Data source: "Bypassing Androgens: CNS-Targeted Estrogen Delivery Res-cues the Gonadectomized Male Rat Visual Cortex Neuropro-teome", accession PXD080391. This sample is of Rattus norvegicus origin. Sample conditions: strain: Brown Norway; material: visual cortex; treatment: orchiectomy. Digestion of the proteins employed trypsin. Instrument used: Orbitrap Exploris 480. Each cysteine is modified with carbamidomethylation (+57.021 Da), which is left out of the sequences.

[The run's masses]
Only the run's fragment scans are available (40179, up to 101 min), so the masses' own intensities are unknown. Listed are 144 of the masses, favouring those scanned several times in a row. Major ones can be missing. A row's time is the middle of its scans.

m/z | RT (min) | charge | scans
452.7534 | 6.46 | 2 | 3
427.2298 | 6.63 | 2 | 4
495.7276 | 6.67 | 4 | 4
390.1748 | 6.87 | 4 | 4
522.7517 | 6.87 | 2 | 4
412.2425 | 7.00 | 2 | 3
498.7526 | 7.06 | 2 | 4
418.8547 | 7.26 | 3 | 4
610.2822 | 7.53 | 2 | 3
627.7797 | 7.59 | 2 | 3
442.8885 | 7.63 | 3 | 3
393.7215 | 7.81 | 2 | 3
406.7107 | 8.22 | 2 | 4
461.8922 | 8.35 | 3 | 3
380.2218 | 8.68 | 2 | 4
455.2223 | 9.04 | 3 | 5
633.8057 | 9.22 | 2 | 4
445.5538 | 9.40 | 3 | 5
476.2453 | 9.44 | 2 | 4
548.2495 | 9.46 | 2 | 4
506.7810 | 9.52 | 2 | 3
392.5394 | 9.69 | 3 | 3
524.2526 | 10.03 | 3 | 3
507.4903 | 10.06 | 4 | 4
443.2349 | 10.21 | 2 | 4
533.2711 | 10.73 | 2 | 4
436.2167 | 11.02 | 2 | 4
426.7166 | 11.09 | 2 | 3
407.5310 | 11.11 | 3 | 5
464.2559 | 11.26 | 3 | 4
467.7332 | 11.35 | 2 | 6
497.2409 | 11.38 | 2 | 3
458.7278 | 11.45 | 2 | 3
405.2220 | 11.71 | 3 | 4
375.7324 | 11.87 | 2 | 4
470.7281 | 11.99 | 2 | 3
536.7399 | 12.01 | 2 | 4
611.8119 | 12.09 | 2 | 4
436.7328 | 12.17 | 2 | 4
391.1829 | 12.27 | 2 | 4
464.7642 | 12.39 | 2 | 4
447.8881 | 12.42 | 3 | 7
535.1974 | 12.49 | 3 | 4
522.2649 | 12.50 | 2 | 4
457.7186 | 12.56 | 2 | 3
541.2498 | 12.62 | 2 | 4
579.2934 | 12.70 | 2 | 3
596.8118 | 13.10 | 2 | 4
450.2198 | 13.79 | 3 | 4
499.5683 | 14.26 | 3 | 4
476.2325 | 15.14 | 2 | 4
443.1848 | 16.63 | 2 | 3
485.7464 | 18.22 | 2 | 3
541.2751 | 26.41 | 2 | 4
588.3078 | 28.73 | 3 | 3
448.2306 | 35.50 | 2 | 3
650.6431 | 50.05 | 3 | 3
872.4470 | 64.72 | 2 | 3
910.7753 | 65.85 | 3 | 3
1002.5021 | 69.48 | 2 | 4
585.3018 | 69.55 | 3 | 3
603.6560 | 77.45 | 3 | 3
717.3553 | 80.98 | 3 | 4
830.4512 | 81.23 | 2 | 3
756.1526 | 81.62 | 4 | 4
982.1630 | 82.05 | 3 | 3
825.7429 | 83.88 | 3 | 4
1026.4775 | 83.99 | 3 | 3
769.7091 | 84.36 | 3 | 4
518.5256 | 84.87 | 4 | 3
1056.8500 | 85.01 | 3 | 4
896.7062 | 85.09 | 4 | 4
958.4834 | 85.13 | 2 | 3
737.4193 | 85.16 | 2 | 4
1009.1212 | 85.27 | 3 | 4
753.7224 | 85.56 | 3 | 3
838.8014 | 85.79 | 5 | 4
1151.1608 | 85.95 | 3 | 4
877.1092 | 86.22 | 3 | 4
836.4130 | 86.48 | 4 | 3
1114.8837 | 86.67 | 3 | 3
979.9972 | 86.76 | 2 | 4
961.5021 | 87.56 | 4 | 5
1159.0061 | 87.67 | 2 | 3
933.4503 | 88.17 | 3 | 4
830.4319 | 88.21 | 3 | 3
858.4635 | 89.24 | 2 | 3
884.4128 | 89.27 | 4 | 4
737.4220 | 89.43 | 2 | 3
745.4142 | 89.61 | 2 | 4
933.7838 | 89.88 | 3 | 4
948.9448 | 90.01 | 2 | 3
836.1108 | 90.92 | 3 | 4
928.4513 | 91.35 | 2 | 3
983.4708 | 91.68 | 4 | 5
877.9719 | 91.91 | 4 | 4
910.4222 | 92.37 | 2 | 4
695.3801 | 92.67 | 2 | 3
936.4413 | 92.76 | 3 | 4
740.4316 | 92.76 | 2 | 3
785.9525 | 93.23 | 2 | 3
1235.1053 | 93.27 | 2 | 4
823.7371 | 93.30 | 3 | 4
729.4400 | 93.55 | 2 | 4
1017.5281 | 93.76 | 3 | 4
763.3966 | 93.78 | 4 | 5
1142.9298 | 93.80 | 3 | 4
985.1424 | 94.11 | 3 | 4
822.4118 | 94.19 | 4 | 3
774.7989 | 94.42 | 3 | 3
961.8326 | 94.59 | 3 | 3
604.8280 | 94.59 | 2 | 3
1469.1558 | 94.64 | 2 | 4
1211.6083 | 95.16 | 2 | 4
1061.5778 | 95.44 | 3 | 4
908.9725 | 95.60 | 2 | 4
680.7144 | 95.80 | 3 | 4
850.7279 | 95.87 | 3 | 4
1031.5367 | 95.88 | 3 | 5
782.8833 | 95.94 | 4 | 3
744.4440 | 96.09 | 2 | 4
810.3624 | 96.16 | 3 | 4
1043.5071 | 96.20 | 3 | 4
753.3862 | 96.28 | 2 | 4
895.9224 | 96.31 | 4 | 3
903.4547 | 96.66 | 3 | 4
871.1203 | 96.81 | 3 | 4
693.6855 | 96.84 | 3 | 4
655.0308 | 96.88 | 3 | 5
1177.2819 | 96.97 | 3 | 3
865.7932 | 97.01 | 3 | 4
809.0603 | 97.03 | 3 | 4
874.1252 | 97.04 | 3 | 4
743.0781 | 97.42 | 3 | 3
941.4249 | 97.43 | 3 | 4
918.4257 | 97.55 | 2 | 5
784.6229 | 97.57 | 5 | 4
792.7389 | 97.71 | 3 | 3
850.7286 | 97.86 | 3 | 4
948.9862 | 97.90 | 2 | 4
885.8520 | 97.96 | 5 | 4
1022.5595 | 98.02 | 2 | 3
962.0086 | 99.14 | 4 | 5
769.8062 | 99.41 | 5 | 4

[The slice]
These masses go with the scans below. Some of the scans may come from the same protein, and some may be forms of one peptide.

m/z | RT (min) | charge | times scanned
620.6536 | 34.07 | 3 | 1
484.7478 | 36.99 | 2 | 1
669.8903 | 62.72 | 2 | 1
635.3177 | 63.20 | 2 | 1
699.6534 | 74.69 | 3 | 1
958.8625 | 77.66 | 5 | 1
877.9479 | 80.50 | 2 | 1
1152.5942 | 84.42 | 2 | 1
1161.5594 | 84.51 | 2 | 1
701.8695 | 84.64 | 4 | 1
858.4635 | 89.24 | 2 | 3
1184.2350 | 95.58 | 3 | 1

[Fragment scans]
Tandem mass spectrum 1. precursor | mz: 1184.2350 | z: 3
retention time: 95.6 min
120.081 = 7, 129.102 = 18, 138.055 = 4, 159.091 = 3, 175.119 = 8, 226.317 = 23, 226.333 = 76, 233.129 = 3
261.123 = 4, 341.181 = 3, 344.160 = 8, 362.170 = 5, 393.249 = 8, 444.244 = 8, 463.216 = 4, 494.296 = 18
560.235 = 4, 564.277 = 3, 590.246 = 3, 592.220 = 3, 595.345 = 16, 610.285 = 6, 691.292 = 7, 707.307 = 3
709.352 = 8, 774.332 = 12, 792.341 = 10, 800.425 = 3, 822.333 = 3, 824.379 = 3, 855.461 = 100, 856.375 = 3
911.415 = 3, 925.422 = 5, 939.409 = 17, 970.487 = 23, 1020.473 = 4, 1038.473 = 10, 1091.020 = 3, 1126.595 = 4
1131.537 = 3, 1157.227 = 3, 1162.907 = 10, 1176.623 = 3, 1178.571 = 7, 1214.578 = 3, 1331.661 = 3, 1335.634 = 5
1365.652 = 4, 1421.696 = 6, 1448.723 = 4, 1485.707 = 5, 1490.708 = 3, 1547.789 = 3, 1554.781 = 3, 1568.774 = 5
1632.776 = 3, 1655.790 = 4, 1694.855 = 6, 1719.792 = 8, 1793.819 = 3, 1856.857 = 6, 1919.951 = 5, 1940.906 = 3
Assigned peaks: imm F 120.081 | y1 175.119 | b4 444.244 | y4 564.277 | b10 1131.537 | precursor-CH4SO+++ 1162.907 | precursor-NH3+++ 1178.571 | b12 1335.634 | y15-CH4SO 1421.696 | b13 1448.723 | y15 1485.707 | b14 1547.789 | y16-CH4SO 1568.774 | y16 1632.776 | y17-CH4SO 1655.790 | b15 1694.855 | y17 1719.792 | y18 1856.857
Peptide: KLSDQCTGLQGFLVFHSFGGGTGSGFTSLLM[Oxidation]ER
Probability: 90%
Source protein: Tubulin alpha-4A chain (Tuba4a, Q5XIF6)

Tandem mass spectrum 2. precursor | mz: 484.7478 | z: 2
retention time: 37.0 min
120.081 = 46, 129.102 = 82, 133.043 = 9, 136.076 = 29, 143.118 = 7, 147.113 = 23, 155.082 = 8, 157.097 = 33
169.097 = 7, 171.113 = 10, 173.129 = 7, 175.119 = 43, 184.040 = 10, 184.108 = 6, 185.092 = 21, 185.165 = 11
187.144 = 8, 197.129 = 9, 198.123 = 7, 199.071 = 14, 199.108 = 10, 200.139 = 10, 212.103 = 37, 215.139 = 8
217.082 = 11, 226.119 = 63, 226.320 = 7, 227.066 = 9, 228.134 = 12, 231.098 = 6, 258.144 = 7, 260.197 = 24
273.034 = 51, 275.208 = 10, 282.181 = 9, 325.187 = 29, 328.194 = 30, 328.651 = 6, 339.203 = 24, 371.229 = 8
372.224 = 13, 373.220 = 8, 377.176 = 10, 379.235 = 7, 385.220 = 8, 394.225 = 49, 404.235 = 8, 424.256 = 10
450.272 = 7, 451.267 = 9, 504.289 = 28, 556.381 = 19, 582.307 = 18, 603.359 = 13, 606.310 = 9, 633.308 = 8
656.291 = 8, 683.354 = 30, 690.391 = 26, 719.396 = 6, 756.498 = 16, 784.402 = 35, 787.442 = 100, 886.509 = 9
Assigned peaks: imm Y 136.076 | a2 157.097 | y1 175.119 | b2 185.092 | a3 258.144 | y3 451.267 | y4 582.307 | y5 683.354 | y6 784.402
Peptide: SPTTMIYR
Probability: 99%
Source protein: Ig-like domain-containing protein (AABR07034730.2, A0A8I6A3F2)
Another precursor seems to contribute: EDPNLVPSVSNKR/3 at m/z 485.59, with y4 504.289 | y5 603.359 | y6 690.391 | y7 787.442 | y8 886.509

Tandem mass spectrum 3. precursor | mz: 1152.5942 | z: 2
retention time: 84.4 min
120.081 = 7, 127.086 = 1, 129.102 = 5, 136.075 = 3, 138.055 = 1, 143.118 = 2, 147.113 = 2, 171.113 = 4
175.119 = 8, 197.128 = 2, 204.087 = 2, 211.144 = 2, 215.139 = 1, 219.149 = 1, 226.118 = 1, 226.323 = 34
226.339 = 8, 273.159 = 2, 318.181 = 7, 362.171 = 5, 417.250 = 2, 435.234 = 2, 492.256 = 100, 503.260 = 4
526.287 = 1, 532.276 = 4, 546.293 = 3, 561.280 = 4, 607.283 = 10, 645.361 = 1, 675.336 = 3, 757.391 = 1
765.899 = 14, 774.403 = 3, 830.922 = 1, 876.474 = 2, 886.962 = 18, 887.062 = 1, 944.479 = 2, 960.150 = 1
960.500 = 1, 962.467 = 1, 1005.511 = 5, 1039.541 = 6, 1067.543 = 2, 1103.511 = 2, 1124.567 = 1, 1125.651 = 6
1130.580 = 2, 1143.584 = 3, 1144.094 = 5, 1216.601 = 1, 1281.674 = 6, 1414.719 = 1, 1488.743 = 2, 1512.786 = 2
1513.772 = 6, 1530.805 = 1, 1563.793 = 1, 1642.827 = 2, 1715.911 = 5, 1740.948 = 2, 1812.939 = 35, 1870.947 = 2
Assigned peaks: imm F 120.081 | imm Y 136.075 | a2 143.118 | b2 171.113 | y1 175.119 | b3 318.181 | internal FVD 362.171 | b4 417.250 | y3 435.234 | y4 492.256 | internal PTVID 526.287 | b5 532.276 | y5 607.283 | b6 645.361 | y13-NH3++ 757.391 | y13++ 765.899 | b7 774.403 | y7 876.474 | y15++ 886.962 | y16++ 944.479 | y8 1005.511 | y18++ 1067.543 | y9-NH3 1103.511 | precursor-H2O++ 1143.584 | precursor-H2O++ 13C 1144.094 | y10-NH3 1216.601 | b12-H2O 1281.674 | y13-H2O 1512.786 | y13-NH3 1513.772 | b16 1812.939
Peptide: AVFVDLEPTVIDEIRN[Deamidated]GPYR
Probability: 99%
Source protein: Tubulin alpha-4A chain (Tuba4a, Q5XIF6)

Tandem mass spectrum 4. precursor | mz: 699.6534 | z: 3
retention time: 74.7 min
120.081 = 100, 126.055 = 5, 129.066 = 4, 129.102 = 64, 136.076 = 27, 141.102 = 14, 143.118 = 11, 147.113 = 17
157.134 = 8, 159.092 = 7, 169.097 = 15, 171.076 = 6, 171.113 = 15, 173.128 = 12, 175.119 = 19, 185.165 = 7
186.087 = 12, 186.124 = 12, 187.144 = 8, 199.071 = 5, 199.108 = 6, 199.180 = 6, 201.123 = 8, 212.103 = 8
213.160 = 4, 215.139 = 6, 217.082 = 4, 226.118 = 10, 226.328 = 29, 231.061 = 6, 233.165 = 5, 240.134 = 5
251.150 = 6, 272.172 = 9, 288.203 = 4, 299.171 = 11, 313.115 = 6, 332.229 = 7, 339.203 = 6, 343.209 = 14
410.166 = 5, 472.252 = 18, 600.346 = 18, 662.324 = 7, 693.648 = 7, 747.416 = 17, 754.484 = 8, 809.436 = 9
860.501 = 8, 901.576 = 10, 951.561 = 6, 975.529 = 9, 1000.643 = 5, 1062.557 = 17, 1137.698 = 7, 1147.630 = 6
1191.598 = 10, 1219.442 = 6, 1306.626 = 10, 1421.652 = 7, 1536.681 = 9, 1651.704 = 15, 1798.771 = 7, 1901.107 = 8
Assigned peaks: imm F 120.081 | internal AP-CO 141.102 | internal GL-CO 143.118 | internal AP 169.097 | internal GL 171.113 | y1 175.119 | b2 186.087 | internal ES-H2O 199.071 | internal ES 217.082 | internal DD 231.061 | y2 272.172 | b3 299.171 | y3 343.209 | y4 472.252 | y5 600.346 | precursor-H2O+++ 693.648 | y6 747.416 | y7 860.501 | y8 975.529 | y9 1062.557 | y10 1191.598 | b11-H2O 1219.442 | y11 1306.626 | y12 1421.652 | y13 1536.681 | y14 1651.704 | y15 1798.771
Peptide: QGLFDDDDESDLFKEAPR
Probability: 99%
Source protein: WASH complex subunit 2 (Washc2, Q80X08)

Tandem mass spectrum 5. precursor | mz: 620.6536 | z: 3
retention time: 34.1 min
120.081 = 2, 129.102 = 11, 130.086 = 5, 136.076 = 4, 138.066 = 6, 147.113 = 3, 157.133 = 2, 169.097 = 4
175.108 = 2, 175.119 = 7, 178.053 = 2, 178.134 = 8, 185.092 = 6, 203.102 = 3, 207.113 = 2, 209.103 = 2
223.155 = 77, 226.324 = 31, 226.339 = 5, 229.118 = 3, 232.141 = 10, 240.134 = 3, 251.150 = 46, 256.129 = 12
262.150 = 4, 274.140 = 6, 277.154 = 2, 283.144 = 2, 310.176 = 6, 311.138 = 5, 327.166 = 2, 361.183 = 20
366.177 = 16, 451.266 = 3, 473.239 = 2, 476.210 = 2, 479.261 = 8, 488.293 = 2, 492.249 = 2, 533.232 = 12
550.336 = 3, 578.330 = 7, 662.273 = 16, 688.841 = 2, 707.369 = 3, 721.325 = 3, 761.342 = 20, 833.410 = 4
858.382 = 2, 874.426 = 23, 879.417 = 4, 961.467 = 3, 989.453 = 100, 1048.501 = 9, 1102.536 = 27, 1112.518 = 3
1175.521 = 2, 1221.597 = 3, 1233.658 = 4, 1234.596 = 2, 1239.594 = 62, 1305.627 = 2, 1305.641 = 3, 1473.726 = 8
Assigned peaks: a2 175.108 | y1 175.119 | b2-H2O 185.092 | b2 203.102 | b3-H2O 256.129 | b3 274.140 | y4 488.293 | y13++ 688.841 | y7 833.410 | y8 961.467 | y9 1048.501 | y11 1234.596 | y12 1305.641 | y14 1473.726
Peptide: TTALPAASVSQTDENKAR
Probability: 90%
Source protein: WASH complex subunit 2 (Washc2, Q80X08)
Another precursor seems to contribute: HIDLVEGDEGR/2 at m/z 620.30, with y2 232.141 | b2 251.150 | y3 361.183 | b3 366.177 | y4 476.210 | b4 479.261 | y5 533.232 | b5 578.330 | y6 662.273 | b6 707.369 | y7 761.342 | y8 874.426 | b8 879.417 | y9 989.453 | y10 1102.536

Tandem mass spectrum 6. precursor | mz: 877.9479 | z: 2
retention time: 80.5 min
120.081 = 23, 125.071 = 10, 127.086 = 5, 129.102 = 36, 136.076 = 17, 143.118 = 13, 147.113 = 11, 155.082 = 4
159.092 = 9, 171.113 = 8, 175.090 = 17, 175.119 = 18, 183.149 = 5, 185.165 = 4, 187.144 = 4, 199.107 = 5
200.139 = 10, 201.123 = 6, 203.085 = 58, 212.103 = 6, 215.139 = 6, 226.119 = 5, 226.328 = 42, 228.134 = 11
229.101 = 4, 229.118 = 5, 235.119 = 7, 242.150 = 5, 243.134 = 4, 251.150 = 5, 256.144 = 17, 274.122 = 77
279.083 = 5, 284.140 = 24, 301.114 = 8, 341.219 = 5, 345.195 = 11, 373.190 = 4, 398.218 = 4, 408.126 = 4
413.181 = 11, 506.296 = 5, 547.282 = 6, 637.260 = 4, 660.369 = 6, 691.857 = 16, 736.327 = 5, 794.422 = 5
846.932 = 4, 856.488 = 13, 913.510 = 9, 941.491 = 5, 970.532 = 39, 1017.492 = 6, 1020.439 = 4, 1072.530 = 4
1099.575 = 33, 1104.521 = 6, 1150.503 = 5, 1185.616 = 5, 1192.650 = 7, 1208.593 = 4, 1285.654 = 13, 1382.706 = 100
Assigned peaks: internal GP-CO 127.086 | internal AV-CO 143.118 | internal GP 155.082 | imm W 159.092 | internal AV 171.113 | a2 175.090 | y1 175.119 | internal LS 201.123 | b2 203.085 | internal GGP 212.103 | internal PW-CO 256.144 | b3 274.122 | internal PW 284.140 | a4 345.195 | b4 373.190 | internal PWE 413.181 | y5 547.282 | y6 660.369 | y13++ 691.857 | y8 856.488 | y9 913.510 | y10 970.532 | y11 1099.575 | y12 1285.654 | y13 1382.706
Peptide: AMAVPWEGGPVLSAVDR
Probability: 99%
Source protein: WASH complex subunit 2 (Washc2, Q80X08)

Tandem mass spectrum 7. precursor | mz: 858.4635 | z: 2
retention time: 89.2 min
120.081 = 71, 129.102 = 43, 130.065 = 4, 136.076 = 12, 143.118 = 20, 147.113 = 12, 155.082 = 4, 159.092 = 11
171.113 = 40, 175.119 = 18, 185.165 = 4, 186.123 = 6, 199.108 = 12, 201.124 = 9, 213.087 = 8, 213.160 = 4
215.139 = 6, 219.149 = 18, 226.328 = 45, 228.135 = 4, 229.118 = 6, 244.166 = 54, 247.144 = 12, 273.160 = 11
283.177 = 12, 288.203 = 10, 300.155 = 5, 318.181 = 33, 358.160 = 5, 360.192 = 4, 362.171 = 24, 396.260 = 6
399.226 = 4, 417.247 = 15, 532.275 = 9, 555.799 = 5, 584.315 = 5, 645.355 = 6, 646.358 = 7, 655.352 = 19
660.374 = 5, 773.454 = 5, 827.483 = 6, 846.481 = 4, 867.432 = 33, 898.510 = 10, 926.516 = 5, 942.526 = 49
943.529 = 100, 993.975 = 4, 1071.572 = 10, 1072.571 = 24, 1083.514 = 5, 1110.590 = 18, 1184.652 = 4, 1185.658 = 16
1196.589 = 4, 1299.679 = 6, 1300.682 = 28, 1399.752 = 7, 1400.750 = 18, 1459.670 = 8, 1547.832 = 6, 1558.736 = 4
Compared with scan 3, this peptide measures about 588.26 Da lighter. The peaks in common include that scan's b2, b3, b4, b5, b6 and y1.
Assigned peaks: imm F 120.081 | a2 143.118 | b2 171.113 | y1 175.119 | y2 288.203 | b3 318.181 | internal DLE 358.160 | internal FVD 362.171 | b4 417.247 | b5 532.275 | y10-NH3++ 584.315 | b6 645.355 | y8 942.526 | b10 1071.572 | b11 1184.652 | b12 1299.679
Peptide: AVFVDLEPTVIDEIR
Probability: 99%
Source protein: Tubulin alpha-4A chain (Tuba4a, Q5XIF6)

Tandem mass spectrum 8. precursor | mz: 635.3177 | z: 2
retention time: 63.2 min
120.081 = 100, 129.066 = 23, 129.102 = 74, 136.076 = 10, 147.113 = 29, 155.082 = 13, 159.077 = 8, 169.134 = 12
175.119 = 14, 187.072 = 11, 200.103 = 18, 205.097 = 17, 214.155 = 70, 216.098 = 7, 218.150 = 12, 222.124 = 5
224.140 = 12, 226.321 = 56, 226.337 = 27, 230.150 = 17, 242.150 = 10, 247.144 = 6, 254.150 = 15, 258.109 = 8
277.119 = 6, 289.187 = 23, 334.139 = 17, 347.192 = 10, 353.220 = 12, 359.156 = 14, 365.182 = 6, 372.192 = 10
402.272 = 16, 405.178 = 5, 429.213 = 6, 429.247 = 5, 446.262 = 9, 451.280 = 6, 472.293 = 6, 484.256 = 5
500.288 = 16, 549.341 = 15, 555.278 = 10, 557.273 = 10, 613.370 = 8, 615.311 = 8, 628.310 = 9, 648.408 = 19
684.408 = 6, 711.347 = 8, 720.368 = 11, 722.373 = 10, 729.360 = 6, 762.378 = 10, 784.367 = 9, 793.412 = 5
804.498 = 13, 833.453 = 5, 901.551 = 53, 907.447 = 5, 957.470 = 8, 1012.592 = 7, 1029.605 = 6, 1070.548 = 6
Assigned peaks: b2 129.066 | y1-H2O 129.102 | y1 147.113 | b3 258.109 | b4 359.156 | y5-H2O 500.288
Peptide: AGETPAHSSAGRK at M+1
Probability: 35%
Source protein: WASH complex subunit 2 (Washc2, Q80X08), if the peptide is right

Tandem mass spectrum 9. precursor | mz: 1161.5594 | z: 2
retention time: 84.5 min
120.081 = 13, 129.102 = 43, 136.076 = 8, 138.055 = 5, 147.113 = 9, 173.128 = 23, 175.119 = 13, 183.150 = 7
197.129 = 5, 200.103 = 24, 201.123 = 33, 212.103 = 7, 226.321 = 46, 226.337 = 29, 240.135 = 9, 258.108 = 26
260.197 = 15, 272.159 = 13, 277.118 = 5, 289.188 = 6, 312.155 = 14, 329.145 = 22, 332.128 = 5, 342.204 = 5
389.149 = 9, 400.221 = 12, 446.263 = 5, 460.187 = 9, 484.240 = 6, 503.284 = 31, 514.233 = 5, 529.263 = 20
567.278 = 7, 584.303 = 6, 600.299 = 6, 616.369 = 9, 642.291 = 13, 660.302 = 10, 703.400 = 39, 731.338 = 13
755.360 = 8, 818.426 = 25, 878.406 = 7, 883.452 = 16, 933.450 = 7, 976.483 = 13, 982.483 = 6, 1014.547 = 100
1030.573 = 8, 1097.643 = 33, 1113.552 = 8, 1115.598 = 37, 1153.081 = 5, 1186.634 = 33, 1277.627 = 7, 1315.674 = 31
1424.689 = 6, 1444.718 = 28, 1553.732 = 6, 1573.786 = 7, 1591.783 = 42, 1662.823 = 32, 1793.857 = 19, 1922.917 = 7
Assigned peaks: imm F 120.081 | a2 173.128 | internal PV 197.129 | internal AQ 200.103 | b2 201.123 | internal QE 258.108 | y2 260.197 | b3 272.159 | internal FE 277.118 | internal PVD 312.155 | internal AQE 329.145 | internal EMA 332.128 | internal QEM 389.149 | b4 400.221 | y4 446.263 | internal AQEM 460.187 | y5 503.284 | b5 529.263 | y6 616.369 | b6-H2O 642.291 | b6 660.302 | y7 703.400 | b7 731.338 | y8 818.426 | b8 878.406 | y10 1014.547 | y11 1115.598 | y12 1186.634 | y13 1315.674 | y14 1444.718 | y15-H2O 1573.786 | y15 1591.783 | y16 1662.823 | y17 1793.857 | y18 1922.917
Peptide: SLAQEMAFEEATPVDSLGGEKI
Probability: 99%
Source protein: Dickkopf-related protein 3 (Q9ES33)

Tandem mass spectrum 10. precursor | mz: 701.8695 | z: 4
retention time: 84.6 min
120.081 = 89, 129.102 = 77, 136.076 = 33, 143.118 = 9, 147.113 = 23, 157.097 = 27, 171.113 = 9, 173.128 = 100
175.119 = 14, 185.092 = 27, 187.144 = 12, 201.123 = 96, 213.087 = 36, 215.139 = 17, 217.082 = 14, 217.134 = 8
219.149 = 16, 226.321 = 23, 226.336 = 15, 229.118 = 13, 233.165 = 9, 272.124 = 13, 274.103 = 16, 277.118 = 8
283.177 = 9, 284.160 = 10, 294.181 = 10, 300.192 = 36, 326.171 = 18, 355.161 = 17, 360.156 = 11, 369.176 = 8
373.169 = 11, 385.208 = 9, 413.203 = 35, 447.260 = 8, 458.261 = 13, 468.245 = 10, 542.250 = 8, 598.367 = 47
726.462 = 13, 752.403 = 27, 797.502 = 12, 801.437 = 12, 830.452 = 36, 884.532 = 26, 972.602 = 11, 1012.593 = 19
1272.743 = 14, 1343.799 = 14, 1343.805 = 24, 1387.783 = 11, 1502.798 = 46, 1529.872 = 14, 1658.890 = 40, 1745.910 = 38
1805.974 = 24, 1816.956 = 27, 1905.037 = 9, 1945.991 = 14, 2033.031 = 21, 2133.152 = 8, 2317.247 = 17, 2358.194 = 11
Assigned peaks: imm F 120.081 | y1-H2O 129.102 | y1 147.113 | a2 173.128 | internal PD-CO 185.092 | b2 201.123 | internal PD 213.087 | internal SE 217.082 | internal DL 229.118 | b3 300.192 | internal PDL 326.171 | internal FPD 360.156 | internal PDLS 413.203 | b4 447.260 | y5 598.367 | y6 726.462 | y7 797.502 | y14++ 801.437 | y8 884.532 | y9 1012.593 | y11 1272.743 | y13 1502.798 | y15 1658.890 | y16 1745.910 | y17 1816.956 | y18 1945.991 | y19 2033.031 | y22 2358.194
Peptide: SLVFPDLSEASGVDDLFQSAKPRPTK
Probability: 99%
Source protein: WASH complex subunit 2 (Washc2, Q80X08)
Another precursor seems to contribute: VGDTIPSVEVFEGEPGKKVNLAELFK/4 at m/z 701.38, with b2 157.097 | b3 272.124 | y2 294.181 | b4 373.169 | y12 1343.805 | y14 1529.872 | y16 1805.974 | y17 1905.037 | y19 2133.152 | y21 2317.247

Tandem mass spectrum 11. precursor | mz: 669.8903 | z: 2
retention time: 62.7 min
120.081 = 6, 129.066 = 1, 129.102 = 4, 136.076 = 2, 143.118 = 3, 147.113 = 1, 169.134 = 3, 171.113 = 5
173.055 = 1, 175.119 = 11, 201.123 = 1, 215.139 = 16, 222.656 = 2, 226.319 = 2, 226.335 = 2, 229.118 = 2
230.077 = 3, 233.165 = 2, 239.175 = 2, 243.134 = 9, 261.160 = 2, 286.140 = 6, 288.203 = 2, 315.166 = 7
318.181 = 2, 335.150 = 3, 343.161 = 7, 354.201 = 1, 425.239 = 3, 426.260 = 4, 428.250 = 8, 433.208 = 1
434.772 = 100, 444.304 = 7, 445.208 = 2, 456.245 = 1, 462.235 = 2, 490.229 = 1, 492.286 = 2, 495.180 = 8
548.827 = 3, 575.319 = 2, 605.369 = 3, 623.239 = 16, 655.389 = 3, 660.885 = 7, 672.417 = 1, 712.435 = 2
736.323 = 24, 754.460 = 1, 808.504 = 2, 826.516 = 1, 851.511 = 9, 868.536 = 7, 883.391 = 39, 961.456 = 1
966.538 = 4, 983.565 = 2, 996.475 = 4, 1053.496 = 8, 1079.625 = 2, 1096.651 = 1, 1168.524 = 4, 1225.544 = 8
Assigned peaks: y1 175.119 | internal ID-CO 201.123 | a2 215.139 | internal ID 229.118 | b2 243.134 | y2 288.203 | internal IDPV 425.239 | y7-NH3++ 426.260 | y7++ 434.772 | y3 444.304 | y8++ 492.286 | y9++ 548.827 | y10++ 605.369 | y5-NH3 655.389 | precursor-H2O++ 660.885 | y5 672.417 | y6-NH3 754.460 | y7-NH3 851.511 | y7 868.536 | y8-NH3 966.538 | y8 983.565 | y9-NH3 1079.625 | y9 1096.651
Peptide: EIIDPVLDRIR
Probability: 99%
Source protein: Tubulin alpha-4A chain (Tuba4a, Q5XIF6)
Another precursor seems to contribute: LGDGLFLQCCR/2 at m/z 669.82, with b2 171.113 | b3 286.140 | y2 335.150 | b4 343.161 | b5 456.245 | y3 495.180 | y4 623.239 | y5 736.323 | y6 883.391 | y7 996.475 | y8 1053.496 | y9 1168.524 | y10 1225.544

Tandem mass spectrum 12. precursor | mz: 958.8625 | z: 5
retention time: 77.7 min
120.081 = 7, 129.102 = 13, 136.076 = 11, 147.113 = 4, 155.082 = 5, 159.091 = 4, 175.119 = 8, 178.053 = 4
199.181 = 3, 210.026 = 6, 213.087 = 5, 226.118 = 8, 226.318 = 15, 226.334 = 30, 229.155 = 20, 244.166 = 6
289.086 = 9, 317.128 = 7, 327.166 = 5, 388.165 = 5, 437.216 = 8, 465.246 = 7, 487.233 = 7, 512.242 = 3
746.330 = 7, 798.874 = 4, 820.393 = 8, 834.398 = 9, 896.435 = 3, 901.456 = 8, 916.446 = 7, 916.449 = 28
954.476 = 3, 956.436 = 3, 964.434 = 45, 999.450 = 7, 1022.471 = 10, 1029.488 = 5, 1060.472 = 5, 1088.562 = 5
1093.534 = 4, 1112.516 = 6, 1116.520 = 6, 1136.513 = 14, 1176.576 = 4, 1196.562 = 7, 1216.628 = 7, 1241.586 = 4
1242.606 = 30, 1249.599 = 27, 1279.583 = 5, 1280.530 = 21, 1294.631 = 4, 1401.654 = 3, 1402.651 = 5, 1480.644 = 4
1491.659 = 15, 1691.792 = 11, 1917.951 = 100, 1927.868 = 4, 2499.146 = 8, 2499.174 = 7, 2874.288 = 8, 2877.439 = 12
Assigned peaks: nothing assigned
Peptide: no peptide assigned

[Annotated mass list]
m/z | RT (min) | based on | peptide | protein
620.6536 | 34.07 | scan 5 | TTALPAASVSQTDENKAR | Washc2
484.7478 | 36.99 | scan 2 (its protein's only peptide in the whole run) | SPTTMIYR | Ig-like domain-containing protein (A0A8I6A3F2) (rests on one peptide)
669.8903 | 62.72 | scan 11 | EIIDPVLDRIR | Tuba4a
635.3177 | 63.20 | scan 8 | AGETPAHSSAGRK at M+1 (only a guess) | Washc2, if the peptide is right
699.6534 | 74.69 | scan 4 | QGLFDDDDESDLFKEAPR | Washc2
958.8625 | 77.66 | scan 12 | not assigned | -
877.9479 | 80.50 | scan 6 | AMAVPWEGGPVLSAVDR | Washc2
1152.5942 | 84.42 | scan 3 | AVFVDLEPTVIDEIRN[Deamidated]GPYR | Tuba4a
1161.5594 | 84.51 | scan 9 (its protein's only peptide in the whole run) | SLAQEMAFEEATPVDSLGGEKI | Dickkopf-related protein 3 (Q9ES33) (rests on one peptide)
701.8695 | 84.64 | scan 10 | SLVFPDLSEASGVDDLFQSAKPRPTK | Washc2
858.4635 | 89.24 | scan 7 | AVFVDLEPTVIDEIR | Tuba4a
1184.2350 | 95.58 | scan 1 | KLSDQCTGLQGFLVFHSFGGGTGSGFTSLLM[Oxidation]ER | Tuba4a

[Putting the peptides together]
- Scans 1, 3, 7 and 11: 4 peptides of Tubulin alpha-4A chain (Tuba4a, Q5XIF6). These scans cover residues 65-84 and 113-156 of its 448 residues.
- Scans 4, 5, 6 and 10: 4 peptides of WASH complex subunit 2 (Washc2, Q80X08). These scans cover residues 355-372, 487-504, 1085-1101 and 1155-1180 of its 1328 residues. Scan 8 may belong here too.